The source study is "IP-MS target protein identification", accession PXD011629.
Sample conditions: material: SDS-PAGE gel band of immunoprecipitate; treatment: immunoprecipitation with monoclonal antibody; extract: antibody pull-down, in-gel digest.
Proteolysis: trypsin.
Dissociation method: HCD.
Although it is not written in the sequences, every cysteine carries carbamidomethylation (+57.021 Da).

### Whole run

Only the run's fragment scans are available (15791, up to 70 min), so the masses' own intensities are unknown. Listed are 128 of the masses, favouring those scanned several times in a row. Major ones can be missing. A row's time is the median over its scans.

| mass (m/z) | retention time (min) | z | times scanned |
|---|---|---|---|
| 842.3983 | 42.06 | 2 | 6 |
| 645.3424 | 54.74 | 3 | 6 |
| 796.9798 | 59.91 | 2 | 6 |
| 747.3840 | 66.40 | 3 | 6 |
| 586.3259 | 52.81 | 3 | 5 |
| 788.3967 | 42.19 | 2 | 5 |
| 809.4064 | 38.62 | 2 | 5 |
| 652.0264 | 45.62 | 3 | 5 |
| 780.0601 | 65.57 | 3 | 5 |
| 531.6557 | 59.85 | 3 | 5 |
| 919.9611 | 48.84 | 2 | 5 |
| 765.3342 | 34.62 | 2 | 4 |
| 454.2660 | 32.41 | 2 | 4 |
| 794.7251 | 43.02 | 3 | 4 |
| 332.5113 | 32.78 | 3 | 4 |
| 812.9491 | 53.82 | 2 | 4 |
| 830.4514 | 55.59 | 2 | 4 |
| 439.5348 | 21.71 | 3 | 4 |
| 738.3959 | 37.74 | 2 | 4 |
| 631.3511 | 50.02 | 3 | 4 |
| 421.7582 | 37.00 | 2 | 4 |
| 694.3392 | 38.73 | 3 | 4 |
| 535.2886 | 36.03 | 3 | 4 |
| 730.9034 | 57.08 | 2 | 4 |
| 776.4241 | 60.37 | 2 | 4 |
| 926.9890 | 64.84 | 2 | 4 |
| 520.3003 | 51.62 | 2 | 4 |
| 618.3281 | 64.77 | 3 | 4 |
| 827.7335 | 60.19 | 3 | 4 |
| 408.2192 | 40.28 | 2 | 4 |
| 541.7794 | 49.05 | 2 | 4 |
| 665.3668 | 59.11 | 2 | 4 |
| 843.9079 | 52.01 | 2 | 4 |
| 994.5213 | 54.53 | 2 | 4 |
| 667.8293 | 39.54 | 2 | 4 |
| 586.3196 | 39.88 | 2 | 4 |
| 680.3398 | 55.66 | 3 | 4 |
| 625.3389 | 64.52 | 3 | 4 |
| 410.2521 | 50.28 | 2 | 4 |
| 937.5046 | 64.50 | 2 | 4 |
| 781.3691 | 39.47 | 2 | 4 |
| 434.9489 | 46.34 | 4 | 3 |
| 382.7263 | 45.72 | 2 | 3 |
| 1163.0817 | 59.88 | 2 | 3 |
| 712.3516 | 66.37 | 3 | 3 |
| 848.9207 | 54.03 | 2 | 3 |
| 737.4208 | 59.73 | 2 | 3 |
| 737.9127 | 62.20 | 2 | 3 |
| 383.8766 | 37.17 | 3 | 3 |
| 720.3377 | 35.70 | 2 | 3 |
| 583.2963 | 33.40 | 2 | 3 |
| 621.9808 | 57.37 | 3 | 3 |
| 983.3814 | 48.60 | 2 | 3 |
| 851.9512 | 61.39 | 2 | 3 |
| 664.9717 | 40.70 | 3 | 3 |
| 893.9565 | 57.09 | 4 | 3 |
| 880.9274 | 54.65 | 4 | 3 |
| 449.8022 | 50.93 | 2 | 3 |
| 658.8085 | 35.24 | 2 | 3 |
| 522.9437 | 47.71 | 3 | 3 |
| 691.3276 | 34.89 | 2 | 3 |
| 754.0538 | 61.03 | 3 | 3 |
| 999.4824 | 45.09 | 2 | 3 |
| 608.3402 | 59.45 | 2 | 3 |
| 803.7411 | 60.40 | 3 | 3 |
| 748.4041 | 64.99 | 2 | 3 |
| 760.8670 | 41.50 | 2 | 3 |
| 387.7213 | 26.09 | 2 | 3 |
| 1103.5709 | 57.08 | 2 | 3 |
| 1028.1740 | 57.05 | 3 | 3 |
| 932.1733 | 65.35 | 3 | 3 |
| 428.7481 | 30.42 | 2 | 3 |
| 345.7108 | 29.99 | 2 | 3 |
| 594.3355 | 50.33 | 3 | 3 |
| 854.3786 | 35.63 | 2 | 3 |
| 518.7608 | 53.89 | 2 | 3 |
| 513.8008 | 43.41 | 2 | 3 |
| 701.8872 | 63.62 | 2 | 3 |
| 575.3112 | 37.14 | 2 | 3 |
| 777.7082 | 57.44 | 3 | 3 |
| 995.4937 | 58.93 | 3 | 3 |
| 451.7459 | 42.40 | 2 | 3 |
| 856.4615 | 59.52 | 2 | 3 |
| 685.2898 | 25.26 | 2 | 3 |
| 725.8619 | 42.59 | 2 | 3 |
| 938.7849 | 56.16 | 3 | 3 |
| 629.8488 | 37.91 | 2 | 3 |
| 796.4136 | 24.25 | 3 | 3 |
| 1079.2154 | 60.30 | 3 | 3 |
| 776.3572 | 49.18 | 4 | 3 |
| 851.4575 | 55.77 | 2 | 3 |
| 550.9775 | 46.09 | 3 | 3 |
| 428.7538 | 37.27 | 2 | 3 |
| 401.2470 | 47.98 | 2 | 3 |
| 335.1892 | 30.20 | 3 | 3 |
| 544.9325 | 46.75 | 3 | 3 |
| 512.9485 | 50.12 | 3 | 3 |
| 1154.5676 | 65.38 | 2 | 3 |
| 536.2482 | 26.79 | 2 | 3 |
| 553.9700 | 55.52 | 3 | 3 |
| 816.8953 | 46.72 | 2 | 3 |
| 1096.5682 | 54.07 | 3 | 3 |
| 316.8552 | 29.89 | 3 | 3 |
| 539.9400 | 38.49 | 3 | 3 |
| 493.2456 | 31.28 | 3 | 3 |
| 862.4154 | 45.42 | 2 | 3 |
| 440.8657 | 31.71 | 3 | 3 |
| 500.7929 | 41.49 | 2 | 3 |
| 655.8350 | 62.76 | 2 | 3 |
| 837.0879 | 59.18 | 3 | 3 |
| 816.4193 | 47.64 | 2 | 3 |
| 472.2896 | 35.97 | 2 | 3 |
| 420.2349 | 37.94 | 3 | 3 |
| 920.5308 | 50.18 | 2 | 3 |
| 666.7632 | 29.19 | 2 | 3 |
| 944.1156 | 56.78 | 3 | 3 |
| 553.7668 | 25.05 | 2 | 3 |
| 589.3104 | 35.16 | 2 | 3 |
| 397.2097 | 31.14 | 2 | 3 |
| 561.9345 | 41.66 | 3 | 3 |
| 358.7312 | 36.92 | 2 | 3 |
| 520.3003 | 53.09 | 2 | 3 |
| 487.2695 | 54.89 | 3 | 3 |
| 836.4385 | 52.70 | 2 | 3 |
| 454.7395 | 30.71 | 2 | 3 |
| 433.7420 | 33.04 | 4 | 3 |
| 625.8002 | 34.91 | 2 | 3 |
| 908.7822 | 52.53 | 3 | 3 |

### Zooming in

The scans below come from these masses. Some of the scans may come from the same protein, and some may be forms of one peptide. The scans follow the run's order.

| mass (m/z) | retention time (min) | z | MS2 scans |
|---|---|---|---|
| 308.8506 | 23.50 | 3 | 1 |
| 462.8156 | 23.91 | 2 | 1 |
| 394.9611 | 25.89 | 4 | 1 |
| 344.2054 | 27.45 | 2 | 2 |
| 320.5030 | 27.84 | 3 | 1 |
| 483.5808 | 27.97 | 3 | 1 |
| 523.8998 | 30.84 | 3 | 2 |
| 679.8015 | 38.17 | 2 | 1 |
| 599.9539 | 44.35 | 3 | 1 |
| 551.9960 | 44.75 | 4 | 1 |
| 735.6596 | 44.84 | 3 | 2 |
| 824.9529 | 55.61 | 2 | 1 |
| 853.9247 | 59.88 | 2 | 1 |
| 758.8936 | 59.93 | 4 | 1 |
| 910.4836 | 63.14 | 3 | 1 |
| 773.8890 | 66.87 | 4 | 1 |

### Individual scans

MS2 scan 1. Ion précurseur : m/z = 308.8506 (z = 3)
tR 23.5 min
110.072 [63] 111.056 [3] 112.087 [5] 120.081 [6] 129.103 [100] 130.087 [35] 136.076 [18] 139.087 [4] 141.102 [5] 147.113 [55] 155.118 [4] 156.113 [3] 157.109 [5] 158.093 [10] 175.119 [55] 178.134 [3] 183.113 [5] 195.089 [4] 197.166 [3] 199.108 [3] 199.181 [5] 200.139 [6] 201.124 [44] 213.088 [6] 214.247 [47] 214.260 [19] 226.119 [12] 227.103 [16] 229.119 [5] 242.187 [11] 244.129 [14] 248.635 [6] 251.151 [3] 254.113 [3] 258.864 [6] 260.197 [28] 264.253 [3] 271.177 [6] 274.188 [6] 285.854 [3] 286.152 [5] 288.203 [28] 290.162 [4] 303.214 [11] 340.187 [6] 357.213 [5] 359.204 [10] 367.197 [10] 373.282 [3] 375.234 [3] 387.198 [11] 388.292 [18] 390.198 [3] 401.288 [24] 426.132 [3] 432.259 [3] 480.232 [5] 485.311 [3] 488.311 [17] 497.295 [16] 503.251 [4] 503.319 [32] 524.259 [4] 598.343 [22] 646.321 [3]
Proposed peptide: RETHILR
Chance of being right: 75%
Alternatives: none found
Labelled peaks: {"imm. H": 110.072, "imm. R-NH3": 112.087, "y1-H2O+": 157.109, "y1-NH3+": 158.093, "y1+": 175.119, "y2-NH3+": 271.177, "b2+": 286.152, "y2+": 288.203, "a3+": 359.204, "b3+": 387.198, "y3+": 401.288, "b4+": 524.259}

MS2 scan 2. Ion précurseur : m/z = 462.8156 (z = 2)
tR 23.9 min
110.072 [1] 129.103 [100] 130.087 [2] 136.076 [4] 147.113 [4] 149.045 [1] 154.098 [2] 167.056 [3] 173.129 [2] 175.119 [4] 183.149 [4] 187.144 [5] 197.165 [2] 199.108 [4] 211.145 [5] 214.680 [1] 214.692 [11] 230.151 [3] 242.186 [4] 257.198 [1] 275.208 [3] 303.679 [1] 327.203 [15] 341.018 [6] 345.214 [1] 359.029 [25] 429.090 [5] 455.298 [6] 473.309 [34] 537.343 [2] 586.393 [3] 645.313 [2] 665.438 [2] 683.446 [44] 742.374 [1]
Proposed peptide: IKPLPTKK
Chance of being right: 99%
Alternatives: none found
Labelled peaks: {"y1-H2O+": 129.103, "y1-NH3+": 130.087, "y1+": 147.113, "b2+": 242.186, "y2-H2O+": 257.198, "y2+": 275.208, "internal PTK": 327.203, "y4-H2O+": 455.298, "y4+": 473.309, "internal PLPTK": 537.343, "y5+": 586.393, "y6-H2O+": 665.438, "y6+": 683.446}

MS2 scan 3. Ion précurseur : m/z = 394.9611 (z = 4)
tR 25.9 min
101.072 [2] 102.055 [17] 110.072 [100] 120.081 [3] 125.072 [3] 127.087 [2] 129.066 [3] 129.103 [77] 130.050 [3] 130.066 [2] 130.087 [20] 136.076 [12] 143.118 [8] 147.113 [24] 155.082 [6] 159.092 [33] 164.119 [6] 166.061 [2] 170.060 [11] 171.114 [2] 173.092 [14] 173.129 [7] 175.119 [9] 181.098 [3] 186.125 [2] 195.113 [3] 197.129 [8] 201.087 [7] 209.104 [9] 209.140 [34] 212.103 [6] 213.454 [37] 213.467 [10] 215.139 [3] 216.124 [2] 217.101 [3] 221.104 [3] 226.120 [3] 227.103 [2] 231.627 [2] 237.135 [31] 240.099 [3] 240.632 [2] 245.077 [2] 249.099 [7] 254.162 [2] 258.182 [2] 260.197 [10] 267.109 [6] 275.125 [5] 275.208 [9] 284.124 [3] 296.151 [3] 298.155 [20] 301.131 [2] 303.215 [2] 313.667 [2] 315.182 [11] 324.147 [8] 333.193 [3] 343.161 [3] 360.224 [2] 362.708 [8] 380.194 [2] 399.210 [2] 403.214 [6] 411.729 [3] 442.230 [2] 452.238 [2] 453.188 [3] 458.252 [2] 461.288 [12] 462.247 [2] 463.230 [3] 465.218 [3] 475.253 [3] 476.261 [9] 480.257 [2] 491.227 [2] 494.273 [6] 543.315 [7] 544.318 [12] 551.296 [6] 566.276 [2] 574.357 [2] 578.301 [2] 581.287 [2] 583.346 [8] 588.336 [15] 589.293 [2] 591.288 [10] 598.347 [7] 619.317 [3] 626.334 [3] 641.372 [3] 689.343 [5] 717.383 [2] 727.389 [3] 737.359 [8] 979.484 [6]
Proposed peptide: HVKDEQIEHWKK
Chance of being right: 99%
Alternatives: none found
Labelled peaks: {"imm. Q": 101.072, "imm. E": 102.055, "imm. H": 110.072, "y1-H2O+": 129.103, "y1-NH3+": 130.087, "y1+": 147.113, "imm. W": 159.092, "a2+": 209.140, "b4-H2O++": 231.627, "b2+": 237.135, "b4++": 240.632, "y2-NH3+": 258.182, "y2+": 275.208, "b5-H2O++": 296.151, "internal IEH": 380.194, "internal HWK": 452.238, "internal EHW": 453.188, "y3+": 461.288, "b4-H2O+": 462.247, "b4-NH3+": 463.230, "y7-NH3++": 476.261, "b4+": 480.257, "internal IEHW": 566.276, "internal EHWK": 581.287, "b5-H2O+": 591.288, "y4+": 598.347, "y5+": 727.389, "b6+": 737.359, "b8+": 979.484}

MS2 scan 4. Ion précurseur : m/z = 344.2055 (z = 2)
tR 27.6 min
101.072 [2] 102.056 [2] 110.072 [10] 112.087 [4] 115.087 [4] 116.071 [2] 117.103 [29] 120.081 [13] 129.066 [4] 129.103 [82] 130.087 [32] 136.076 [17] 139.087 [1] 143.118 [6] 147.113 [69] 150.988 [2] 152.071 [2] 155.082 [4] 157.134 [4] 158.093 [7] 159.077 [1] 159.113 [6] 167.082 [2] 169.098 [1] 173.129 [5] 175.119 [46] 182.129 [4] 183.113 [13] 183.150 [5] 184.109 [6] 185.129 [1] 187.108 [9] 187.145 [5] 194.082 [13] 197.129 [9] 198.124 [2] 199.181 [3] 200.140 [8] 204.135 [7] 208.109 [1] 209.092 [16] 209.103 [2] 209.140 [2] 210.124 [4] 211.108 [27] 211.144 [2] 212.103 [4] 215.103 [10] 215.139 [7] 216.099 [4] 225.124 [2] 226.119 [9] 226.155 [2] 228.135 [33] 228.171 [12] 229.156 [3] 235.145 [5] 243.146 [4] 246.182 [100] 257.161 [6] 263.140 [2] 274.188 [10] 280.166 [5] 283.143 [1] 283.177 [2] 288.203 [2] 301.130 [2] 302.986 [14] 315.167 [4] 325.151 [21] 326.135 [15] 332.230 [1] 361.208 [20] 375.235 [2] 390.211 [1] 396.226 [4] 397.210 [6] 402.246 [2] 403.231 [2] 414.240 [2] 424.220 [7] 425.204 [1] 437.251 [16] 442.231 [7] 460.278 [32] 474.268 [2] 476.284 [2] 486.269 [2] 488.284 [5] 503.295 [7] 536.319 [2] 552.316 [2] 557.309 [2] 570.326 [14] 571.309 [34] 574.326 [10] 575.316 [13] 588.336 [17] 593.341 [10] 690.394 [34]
Proposed peptide: LGGVDVK
Chance of being right: 60%
Alternatives: VVGADVK (prob. 40%)
More than one sequence is compatible with the scan.
Labelled peaks, taking the likeliest candidate: {"y1-H2O+": 129.103, "y1-NH3+": 130.087, "a2+": 143.118, "y1+": 147.113, "a3+": 200.140, "b3-H2O+": 210.124, "b3+": 228.135, "y2-H2O+": 228.171, "y2-NH3+": 229.156, "y2+": 246.182, "y3+": 361.208, "b5-H2O+": 424.220, "b5+": 442.231, "y4+": 460.278, "y6+": 574.326}

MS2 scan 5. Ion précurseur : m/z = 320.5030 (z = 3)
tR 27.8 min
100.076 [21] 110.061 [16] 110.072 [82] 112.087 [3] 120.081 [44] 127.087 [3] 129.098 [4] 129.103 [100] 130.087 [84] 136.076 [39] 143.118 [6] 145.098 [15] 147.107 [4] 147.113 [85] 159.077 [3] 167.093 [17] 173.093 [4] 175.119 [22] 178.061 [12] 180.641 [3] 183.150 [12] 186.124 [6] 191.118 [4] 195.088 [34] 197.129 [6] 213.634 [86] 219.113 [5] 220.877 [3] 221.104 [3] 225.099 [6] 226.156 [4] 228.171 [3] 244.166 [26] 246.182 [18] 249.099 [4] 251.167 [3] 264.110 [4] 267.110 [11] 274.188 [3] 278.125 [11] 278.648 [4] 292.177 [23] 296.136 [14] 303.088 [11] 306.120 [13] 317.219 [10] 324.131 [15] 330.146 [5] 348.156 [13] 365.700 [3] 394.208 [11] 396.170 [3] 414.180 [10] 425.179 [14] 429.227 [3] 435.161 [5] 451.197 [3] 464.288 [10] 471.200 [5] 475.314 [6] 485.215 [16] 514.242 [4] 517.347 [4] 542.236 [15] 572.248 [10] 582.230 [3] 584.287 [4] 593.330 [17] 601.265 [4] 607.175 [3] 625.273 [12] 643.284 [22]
Proposed peptide: ATGHEFAVK
Chance of being right: 99%
Alternatives: none found
Labelled peaks: {"imm. H": 110.072, "imm. F": 120.081, "y1-H2O+": 129.103, "y1-NH3+": 130.087, "a2+": 145.098, "y1+": 147.113, "b2+": 173.093, "y2-H2O+": 228.171, "y2+": 246.182, "internal TGH-H2O": 278.125, "internal TGH": 296.136, "internal GHE-H2O": 306.120, "y3+": 317.219, "internal GHE": 324.131, "internal EFA-H2O": 330.146, "internal EFA": 348.156, "y6++": 365.700, "y7++": 394.208, "internal HEF-H2O": 396.170, "internal HEF": 414.180, "internal TGHE": 425.179, "y4+": 464.288, "internal GHEF": 471.200, "internal HEFA": 485.215, "y5+": 593.330, "b6-H2O+": 625.273, "b6+": 643.284}

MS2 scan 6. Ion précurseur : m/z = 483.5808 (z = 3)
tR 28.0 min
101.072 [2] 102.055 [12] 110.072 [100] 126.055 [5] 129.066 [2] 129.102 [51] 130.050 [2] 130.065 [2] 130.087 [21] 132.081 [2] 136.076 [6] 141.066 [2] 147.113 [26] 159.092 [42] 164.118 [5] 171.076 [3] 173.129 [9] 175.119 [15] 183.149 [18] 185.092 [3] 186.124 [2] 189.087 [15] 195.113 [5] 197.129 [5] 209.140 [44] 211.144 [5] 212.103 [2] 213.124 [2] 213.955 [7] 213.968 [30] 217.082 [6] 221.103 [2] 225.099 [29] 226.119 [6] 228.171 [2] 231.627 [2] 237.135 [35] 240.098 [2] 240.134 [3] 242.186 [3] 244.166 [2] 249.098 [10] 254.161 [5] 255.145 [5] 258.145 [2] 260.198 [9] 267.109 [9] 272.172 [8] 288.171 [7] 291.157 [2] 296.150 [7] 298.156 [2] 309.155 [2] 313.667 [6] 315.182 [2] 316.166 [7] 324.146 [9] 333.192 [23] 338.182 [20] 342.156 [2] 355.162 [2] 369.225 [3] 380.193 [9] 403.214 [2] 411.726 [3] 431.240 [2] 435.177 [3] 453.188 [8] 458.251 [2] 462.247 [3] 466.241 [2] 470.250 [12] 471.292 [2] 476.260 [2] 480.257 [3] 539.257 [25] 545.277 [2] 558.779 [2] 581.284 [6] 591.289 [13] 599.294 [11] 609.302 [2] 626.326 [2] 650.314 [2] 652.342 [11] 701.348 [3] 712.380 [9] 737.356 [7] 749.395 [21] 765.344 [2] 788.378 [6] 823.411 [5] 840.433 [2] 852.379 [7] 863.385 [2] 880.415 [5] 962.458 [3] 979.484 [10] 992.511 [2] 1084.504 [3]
Compared with scan 3, the neutral mass is about 128.09 Da lighter. Shared peaks include scan 3's b2+, b4+, b6+, b8+ and y1+. Moved by the same mass: scan 3's y3+ to 333.192 (y2+ here), y4+ to 470.250 (y3+ here), y5+ to 599.294 (y4+ here).
Proposed peptide: HVKDEQIEHWK
Chance of being right: 99%
Alternatives: none found
Labelled peaks: {"imm. Q": 101.072, "imm. E": 102.055, "imm. H": 110.072, "y1-H2O+": 129.102, "y1-NH3+": 130.087, "y1+": 147.113, "imm. W": 159.092, "a2+": 209.140, "internal VK": 228.171, "b4-H2O++": 231.627, "b2+": 237.135, "internal EH-H2O": 249.098, "internal EH": 267.109, "b5-H2O++": 296.150, "y2-H2O+": 315.182, "y2-NH3+": 316.166, "internal HW": 324.146, "y2+": 333.192, "internal IEH": 380.193, "internal EHW-H2O": 435.177, "internal EHW": 453.188, "b4-H2O+": 462.247, "y3+": 470.250, "b4+": 480.257, "b9++": 558.779, "y4-H2O+": 581.284, "b5-H2O+": 591.289, "y4+": 599.294, "b5+": 609.302, "y5+": 712.380, "b6+": 737.356, "y6-NH3+": 823.411, "y6+": 840.433, "b8-NH3+": 962.458, "b8+": 979.484, "y8+": 1084.504}

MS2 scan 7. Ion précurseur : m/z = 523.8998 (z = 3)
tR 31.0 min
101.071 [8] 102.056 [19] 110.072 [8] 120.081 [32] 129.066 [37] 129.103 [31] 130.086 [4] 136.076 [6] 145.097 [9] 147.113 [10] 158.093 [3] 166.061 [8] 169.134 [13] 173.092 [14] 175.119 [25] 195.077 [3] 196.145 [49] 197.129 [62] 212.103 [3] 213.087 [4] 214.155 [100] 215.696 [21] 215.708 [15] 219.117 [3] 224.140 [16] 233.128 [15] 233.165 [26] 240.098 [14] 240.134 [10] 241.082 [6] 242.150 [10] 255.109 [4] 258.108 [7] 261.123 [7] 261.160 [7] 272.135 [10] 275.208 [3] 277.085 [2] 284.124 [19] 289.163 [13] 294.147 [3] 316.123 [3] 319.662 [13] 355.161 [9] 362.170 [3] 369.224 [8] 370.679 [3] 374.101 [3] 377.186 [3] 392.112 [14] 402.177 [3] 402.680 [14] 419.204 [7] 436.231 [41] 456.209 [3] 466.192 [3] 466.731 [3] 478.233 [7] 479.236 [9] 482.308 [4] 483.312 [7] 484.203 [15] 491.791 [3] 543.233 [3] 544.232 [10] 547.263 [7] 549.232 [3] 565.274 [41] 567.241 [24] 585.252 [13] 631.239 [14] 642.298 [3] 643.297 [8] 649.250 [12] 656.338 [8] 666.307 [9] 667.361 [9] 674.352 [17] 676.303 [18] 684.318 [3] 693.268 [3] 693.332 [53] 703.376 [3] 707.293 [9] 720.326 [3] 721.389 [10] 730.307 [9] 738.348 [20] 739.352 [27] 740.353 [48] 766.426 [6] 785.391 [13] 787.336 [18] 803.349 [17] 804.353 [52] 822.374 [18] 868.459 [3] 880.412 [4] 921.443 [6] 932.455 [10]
Proposed peptide: EKDEM[Oxidation]VEQEFNR
Chance of being right: 99%
Alternatives: none found
Labelled peaks: {"imm. Q": 101.071, "a1+": 102.056, "imm. F": 120.081, "y1-NH3+": 158.093, "y1+": 175.119, "b2-H2O+": 240.134, "y2-NH3+": 272.135, "y2+": 289.163, "b5-H2O++": 316.123, "b3-H2O+": 355.161, "internal DEM[Oxidation]-H2O": 374.101, "internal DEM[Oxidation]": 392.112, "y3-NH3+": 419.204, "y3+": 436.231, "b4-H2O+": 484.203, "y4-H2O+": 547.263, "y4+": 565.274, "b5-CH4SO+": 585.252, "b5-H2O+": 631.239, "b5+": 649.250, "y5-NH3+": 676.303, "b6-CH4SO+": 684.318, "y5+": 693.332, "b6-H2O+": 730.307, "y6+": 822.374, "y7+": 921.443}

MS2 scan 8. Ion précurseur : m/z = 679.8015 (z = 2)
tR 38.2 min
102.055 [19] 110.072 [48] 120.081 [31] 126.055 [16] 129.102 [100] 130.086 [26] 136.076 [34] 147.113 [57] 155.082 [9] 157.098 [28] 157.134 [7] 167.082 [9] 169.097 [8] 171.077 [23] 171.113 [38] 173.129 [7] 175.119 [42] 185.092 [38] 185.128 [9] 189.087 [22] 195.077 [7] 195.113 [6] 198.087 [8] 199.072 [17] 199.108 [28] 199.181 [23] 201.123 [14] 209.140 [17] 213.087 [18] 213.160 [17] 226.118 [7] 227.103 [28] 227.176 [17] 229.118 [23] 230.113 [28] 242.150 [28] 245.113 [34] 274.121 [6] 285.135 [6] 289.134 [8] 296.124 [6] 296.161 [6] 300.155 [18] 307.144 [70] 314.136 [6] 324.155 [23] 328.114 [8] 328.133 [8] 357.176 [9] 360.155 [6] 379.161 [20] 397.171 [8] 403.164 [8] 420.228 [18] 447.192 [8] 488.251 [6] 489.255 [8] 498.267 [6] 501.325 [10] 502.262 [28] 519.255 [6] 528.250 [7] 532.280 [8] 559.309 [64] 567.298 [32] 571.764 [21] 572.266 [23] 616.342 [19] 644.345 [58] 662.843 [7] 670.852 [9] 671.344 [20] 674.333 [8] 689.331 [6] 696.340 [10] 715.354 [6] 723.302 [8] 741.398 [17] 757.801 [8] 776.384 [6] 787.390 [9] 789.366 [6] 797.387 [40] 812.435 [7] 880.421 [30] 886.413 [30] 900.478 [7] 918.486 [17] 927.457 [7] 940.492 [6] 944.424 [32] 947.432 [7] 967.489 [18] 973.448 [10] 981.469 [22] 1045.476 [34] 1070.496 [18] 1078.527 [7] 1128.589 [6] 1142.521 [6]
Proposed peptide: ESPTM[Oxidation]TEFLCK
Chance of being right: 99%
Alternatives: none found
Labelled peaks: {"a1+": 102.055, "imm. F": 120.081, "y1-H2O+": 129.102, "y1-NH3+": 130.086, "y1+": 147.113, "a2+": 189.087, "b2-H2O+": 199.072, "y2-H2O+": 289.134, "b3-H2O+": 296.124, "y2+": 307.144, "b3+": 314.136, "b4-H2O+": 397.171, "y3+": 420.228, "internal PTM[Oxidation]T": 447.192, "y4+": 567.298, "y9++": 571.764, "y9++ M+1": 572.266, "y5+": 696.340, "internal PTM[Oxidation]TEF": 723.302, "y6+": 797.387, "y7-CH4SO+": 880.421, "y7+": 944.424, "y8-CH4SO+": 981.469, "y8+": 1045.476, "y9-CH4SO+": 1078.527, "y9+": 1142.521}

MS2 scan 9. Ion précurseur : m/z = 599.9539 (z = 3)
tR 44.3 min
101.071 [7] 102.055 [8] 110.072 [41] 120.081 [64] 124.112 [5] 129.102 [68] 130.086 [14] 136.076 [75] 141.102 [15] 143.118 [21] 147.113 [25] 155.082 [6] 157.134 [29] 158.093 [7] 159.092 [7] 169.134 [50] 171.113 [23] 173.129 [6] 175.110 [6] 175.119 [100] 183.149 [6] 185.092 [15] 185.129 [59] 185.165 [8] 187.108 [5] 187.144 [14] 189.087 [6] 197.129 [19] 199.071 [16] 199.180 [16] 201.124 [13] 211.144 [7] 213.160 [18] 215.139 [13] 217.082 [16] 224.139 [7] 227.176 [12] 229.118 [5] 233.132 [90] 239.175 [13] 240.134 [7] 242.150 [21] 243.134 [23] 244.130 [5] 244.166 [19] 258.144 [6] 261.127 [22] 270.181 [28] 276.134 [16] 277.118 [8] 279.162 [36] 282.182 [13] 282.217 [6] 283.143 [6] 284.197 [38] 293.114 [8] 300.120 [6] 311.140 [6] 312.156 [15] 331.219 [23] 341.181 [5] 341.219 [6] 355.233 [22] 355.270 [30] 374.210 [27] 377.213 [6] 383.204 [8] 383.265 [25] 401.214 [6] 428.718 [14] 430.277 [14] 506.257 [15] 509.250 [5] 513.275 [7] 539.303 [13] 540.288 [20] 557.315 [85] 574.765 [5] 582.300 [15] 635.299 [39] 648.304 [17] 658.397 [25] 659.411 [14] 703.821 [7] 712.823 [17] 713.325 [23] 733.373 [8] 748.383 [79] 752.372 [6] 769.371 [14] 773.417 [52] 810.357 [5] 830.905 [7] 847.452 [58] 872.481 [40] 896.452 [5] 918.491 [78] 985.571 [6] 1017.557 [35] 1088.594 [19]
Proposed peptide: M[Oxidation]LIEFYESPDPERR
Chance of being right: 99%
Alternatives: none found
Labelled peaks: {"imm. E": 102.055, "imm. F": 120.081, "imm. Y": 136.076, "y1-NH3+": 158.093, "y1+": 175.119, "b2-CH4SO+": 197.129, "a2+": 233.132, "b2+": 261.127, "y4++": 279.162, "internal SPD": 300.120, "y2+": 331.219, "b3+": 374.210, "internal PER": 383.204, "y7++": 428.718, "y4-H2O+": 539.303, "y4-NH3+": 540.288, "y4+": 557.315, "y9++": 574.765, "y10++": 648.304, "y11-H2O++": 703.821, "y11++": 712.823, "y11++ M+1": 713.325, "y6-NH3+": 752.372, "y12++": 769.371}

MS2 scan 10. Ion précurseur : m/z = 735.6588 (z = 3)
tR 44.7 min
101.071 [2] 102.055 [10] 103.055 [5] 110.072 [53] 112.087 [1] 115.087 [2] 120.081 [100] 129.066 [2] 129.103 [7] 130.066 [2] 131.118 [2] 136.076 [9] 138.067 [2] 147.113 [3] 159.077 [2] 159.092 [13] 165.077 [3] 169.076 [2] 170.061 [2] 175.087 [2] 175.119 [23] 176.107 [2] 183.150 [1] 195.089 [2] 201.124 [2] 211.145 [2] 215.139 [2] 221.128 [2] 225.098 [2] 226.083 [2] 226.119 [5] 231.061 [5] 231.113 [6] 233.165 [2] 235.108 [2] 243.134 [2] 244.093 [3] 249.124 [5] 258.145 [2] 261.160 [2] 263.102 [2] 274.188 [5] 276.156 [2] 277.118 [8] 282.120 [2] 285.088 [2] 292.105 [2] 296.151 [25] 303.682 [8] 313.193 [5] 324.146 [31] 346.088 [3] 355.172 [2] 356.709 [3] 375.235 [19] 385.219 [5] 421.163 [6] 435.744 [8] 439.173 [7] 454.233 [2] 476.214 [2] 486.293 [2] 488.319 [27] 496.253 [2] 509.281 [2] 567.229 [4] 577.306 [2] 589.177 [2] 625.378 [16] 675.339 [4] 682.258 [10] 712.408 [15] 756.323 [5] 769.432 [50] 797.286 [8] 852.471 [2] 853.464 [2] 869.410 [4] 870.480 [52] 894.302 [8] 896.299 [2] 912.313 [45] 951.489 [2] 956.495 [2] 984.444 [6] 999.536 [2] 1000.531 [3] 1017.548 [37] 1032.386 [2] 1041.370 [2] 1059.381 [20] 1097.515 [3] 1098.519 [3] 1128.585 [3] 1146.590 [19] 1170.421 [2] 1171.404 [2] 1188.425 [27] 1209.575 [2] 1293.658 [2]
Proposed peptide: HWDQDDDFEFTGSHLTVR
Chance of being right: 99%
Alternatives: none found
Labelled peaks: {"imm. Q": 101.071, "imm. E": 102.055, "imm. H": 110.072, "imm. R-NH3": 112.087, "imm. F": 120.081, "internal TG": 159.077, "imm. W": 159.092, "y1+": 175.119, "internal TV": 201.124, "internal LT": 215.139, "internal FT-CO": 221.128, "internal SH": 225.098, "internal DD": 231.061, "internal FT-H2O": 231.113, "internal DF-CO": 235.108, "internal DQ": 244.093, "internal FT": 249.124, "internal DF": 263.102, "y2+": 274.188, "internal FE": 277.118, "internal GSH": 282.120, "a2+": 296.151, "y5++": 313.193, "b2+": 324.146, "internal DDD": 346.088, "y6++": 356.709, "y3+": 375.235, "y7++": 385.219, "b3-H2O+": 421.163, "y8++": 435.744, "b3+": 439.173, "y4+": 488.319, "y9++": 509.281, "b4+": 567.229, "y5+": 625.378, "b5+": 682.258, "y6+": 712.408, "y7+": 769.432, "b6+": 797.286, "y8-H2O+": 852.471, "y8+": 870.480, "b7-H2O+": 894.302, "b7+": 912.313, "y9-H2O+": 999.536, "y9-NH3+": 1000.531, "y9+": 1017.548, "b8-H2O+": 1041.370, "b8+": 1059.381, "y10-H2O+": 1128.585, "y10+": 1146.590, "b9-H2O+": 1170.421, "b9-NH3+": 1171.404, "b9+": 1188.425, "y11+": 1293.658}

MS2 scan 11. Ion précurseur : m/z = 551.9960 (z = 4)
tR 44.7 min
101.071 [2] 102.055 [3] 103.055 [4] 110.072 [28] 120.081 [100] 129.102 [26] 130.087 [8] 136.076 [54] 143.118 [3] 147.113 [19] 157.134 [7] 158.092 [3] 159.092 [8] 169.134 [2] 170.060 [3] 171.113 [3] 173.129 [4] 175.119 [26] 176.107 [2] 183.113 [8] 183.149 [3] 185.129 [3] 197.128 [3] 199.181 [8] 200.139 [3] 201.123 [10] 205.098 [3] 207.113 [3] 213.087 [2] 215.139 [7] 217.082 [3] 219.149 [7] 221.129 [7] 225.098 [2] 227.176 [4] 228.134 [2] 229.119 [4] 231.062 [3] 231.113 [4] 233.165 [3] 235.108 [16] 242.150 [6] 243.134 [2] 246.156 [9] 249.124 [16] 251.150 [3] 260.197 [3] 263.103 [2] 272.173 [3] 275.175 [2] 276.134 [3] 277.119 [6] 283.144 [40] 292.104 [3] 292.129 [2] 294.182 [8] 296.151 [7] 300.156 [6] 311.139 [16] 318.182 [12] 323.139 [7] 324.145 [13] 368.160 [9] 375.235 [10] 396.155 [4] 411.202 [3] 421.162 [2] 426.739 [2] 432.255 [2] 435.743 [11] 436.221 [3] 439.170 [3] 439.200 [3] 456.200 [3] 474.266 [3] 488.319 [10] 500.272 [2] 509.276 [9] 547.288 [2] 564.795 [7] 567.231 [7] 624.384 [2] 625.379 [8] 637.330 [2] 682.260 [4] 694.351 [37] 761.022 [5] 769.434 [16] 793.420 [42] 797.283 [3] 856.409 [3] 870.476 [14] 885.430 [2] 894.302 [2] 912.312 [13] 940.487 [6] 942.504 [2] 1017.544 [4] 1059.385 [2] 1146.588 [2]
The same neutral mass as scan 10, in a different charge state and at about the same time. The peaks in common include scan 10's y4+, y5+, y7+, y8+, y8++, y9+, y9++ and y10+.
Proposed peptide: HWDQDDDFEFTGSHLTVR
Chance of being right: 99%
Alternatives: none found
Labelled peaks: {"imm. Q": 101.071, "imm. E": 102.055, "imm. H": 110.072, "imm. F": 120.081, "y1-NH3+": 158.092, "imm. W": 159.092, "y1+": 175.119, "a2+": 296.151, "b2+": 324.145, "y3+": 375.235, "b3-H2O+": 421.162, "y8-H2O++": 426.739, "y8++": 435.743, "b3+": 439.170, "y4+": 488.319, "y9-H2O++": 500.272, "y9++": 509.276, "y10-H2O++": 564.795, "b4+": 567.231, "y5+": 625.379, "b5+": 682.260, "y7+": 769.434, "b6+": 797.283, "y8+": 870.476, "b7-H2O+": 894.302, "b7+": 912.312, "y9+": 1017.544, "b8+": 1059.385, "y10+": 1146.588}

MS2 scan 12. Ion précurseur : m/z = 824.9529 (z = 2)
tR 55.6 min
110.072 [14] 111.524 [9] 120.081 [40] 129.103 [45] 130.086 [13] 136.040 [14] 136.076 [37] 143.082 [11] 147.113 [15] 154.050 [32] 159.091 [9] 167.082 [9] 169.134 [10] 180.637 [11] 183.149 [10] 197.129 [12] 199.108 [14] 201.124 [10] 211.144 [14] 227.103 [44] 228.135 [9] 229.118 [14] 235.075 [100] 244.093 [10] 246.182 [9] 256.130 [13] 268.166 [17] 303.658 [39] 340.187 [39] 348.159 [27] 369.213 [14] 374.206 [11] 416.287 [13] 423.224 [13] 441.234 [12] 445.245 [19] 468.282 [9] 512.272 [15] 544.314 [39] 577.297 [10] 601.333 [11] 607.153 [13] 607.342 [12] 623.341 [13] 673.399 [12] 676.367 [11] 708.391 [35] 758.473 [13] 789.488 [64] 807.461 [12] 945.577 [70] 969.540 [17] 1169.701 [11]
Proposed peptide: SM[Oxidation]LDQLGVPLYAVVK
Chance of being right: 99%
Alternatives: none found
Labelled peaks: {"y1-H2O+": 129.103, "y1-NH3+": 130.086, "imm. Y": 136.076, "y1+": 147.113, "b2+": 235.075, "y2+": 246.182, "b3+": 348.159, "internal PLY": 374.206, "y4+": 416.287, "internal PLYA": 445.245, "internal PLYAV": 544.314, "y7+": 789.488, "y9+": 945.577, "y11-NH3+": 1169.701}

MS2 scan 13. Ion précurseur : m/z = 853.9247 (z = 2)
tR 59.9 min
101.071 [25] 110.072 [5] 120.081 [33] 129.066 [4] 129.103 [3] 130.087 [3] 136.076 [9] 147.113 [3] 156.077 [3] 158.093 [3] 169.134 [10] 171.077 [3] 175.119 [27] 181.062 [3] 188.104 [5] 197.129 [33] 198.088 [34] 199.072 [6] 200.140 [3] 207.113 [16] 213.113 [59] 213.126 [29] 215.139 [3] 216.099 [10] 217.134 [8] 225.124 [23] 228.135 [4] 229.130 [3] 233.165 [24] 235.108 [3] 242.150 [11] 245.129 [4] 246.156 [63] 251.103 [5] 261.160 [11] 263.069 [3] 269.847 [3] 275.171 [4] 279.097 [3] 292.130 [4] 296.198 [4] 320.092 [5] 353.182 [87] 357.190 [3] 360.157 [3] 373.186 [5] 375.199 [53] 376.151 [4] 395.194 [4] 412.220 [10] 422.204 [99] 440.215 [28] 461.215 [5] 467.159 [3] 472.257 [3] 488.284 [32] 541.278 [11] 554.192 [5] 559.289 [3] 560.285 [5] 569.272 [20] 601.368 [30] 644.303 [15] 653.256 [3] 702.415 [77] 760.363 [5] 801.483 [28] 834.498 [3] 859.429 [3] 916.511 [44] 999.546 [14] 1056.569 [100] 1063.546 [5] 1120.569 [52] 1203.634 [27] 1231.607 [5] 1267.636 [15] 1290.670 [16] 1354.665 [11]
Proposed peptide: [Gln->pyro-Glu]-QLQSFGM[Oxidation]DVTLLEAR
Chance of being right: 99%
Alternatives: none found
Labelled peaks: {"imm. Q": 101.071, "imm. F": 120.081, "y1-NH3+": 158.093, "y1+": 175.119, "internal QS-CO": 188.104, "a2+": 197.129, "internal QS-H2O": 198.088, "b2-H2O+": 207.113, "internal TL": 215.139, "internal QS": 216.099, "b2+": 225.124, "y2-NH3+": 229.130, "internal SF": 235.108, "internal LQ": 242.150, "y2+": 246.156, "internal M[Oxidation]D": 263.069, "internal SFG": 292.130, "internal GM[Oxidation]D": 320.092, "b3+": 353.182, "y3-H2O+": 357.190, "y3+": 375.199, "a4+": 412.220, "b4-H2O+": 422.204, "b4+": 440.215, "internal FGM[Oxidation]D": 467.159, "y4+": 488.284, "b5-H2O+": 569.272, "y5+": 601.368, "b6+": 644.303, "y6+": 702.415, "y7+": 801.483, "y8+": 916.511, "y9-CH4SO+": 999.546, "y10-CH4SO+": 1056.569, "y9+": 1063.546, "y10+": 1120.569, "y11-CH4SO+": 1203.634, "y11+": 1267.636, "y12-CH4SO+": 1290.670, "y12+": 1354.665}

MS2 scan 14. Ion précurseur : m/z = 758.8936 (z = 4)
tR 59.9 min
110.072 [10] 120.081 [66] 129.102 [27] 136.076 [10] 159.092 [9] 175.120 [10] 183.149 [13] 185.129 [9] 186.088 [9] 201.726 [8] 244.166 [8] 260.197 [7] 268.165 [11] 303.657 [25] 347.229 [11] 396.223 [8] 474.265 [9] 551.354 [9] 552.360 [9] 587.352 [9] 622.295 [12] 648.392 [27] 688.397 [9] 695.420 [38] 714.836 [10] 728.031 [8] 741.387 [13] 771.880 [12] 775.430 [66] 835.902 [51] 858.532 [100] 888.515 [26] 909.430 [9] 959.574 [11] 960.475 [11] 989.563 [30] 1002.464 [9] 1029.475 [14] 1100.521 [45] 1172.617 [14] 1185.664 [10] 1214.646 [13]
Proposed peptide: DRQILDW[Dioxidation]HFANLEFANATPLSTLSLK
Chance of being right: 40%
Alternatives: none found
Labelled peaks: {"imm. H": 110.072, "imm. F": 120.081, "y1-H2O+": 129.102, "imm. W": 159.092, "internal AN": 186.088, "y2+": 260.197, "y3+": 347.229, "b9++": 622.295, "y6+": 648.392, "b11++": 714.836, "b6+": 741.387, "b13++": 835.902, "y8+": 858.532, "b14++": 909.430, "y9+": 959.574}

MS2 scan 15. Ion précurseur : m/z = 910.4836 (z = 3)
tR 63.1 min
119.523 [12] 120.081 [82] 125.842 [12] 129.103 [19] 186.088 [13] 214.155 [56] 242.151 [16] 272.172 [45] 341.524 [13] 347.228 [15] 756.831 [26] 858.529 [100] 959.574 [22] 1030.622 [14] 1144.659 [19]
Proposed peptide: QILDWHFANLEFANATPLSTLSLK
Chance of being right: 90%
Alternatives: none found
Labelled peaks: {"imm. F": 120.081, "y1-H2O+": 129.103, "internal AN": 186.088, "a2+": 214.155, "b2+": 242.151, "y3+": 347.228, "y8+": 858.529, "y9+": 959.574, "y10+": 1030.622, "y11+": 1144.659}

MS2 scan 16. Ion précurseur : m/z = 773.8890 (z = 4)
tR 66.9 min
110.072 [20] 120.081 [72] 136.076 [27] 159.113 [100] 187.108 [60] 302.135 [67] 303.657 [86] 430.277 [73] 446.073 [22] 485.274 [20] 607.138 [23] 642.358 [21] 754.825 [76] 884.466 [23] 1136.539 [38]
Proposed peptide: SVDVTNTTFLLM[Oxidation]AASIYLHDQNPDAALR
Chance of being right: 60%
Alternatives: none found
Labelled peaks: {"imm. H": 110.072, "imm. F": 120.081, "imm. Y": 136.076, "a2+": 159.113, "b2+": 187.108, "b3+": 302.135, "y4+": 430.277, "y6+": 642.358, "y8+": 884.466, "y10+": 1136.539}

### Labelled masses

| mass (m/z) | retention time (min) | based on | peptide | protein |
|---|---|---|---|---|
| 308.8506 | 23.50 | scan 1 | RETHILR (uncertain) | PHKG2, if the peptide is right |
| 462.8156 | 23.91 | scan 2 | IKPLPTKK | KDM1A |
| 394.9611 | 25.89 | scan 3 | HVKDEQIEHWKK | KDM1A |
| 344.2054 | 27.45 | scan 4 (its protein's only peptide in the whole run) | LGGVDVK (uncertain) | PDIA2, if the peptide is right (rests on one peptide) |
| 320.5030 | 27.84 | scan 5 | ATGHEFAVK | PHKG2 |
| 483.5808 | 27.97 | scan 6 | HVKDEQIEHWK | KDM1A |
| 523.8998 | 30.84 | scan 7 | EKDEM[Oxidation]VEQEFNR | KDM1A |
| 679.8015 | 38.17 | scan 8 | ESPTM[Oxidation]TEFLCK | AGPAT5 |
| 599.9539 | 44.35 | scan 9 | M[Oxidation]LIEFYESPDPERR | AGPAT5 |
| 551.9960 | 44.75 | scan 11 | HWDQDDDFEFTGSHLTVR | KDM1A |
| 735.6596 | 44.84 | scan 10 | HWDQDDDFEFTGSHLTVR | KDM1A |
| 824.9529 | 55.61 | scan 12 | SM[Oxidation]LDQLGVPLYAVVK | PRXL2A |
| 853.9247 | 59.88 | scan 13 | [Gln->pyro-Glu]-QLQSFGM[Oxidation]DVTLLEAR | KDM1A |
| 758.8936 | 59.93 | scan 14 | DRQILDW[Dioxidation]HFANLEFANATPLSTLSLK (only a guess) | KDM1A, if the peptide is right |
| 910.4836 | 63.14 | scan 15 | QILDWHFANLEFANATPLSTLSLK | KDM1A |
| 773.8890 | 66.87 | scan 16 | SVDVTNTTFLLM[Oxidation]AASIYLHDQNPDAALR (uncertain) | COPE, if the peptide is right |

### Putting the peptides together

- Scans 2, 3, 6, 7, 10, 11, 13 and 15: 7 peptides of Lysine-specific histone demethylase 1A (KDM1A, O60341, Homo sapiens). These scans cover residues 270-277, 296-310, 373-384, 422-433 and 527-568 of its 852 residues. Scan 14 may belong here too.
- Scans 8 and 9: 2 peptides of 1-acyl-sn-glycerol-3-phosphate acyltransferase epsilon (AGPAT5, Q9NUQ2, Homo sapiens). These scans cover residues 243-253 and 291-304 of its 364 residues.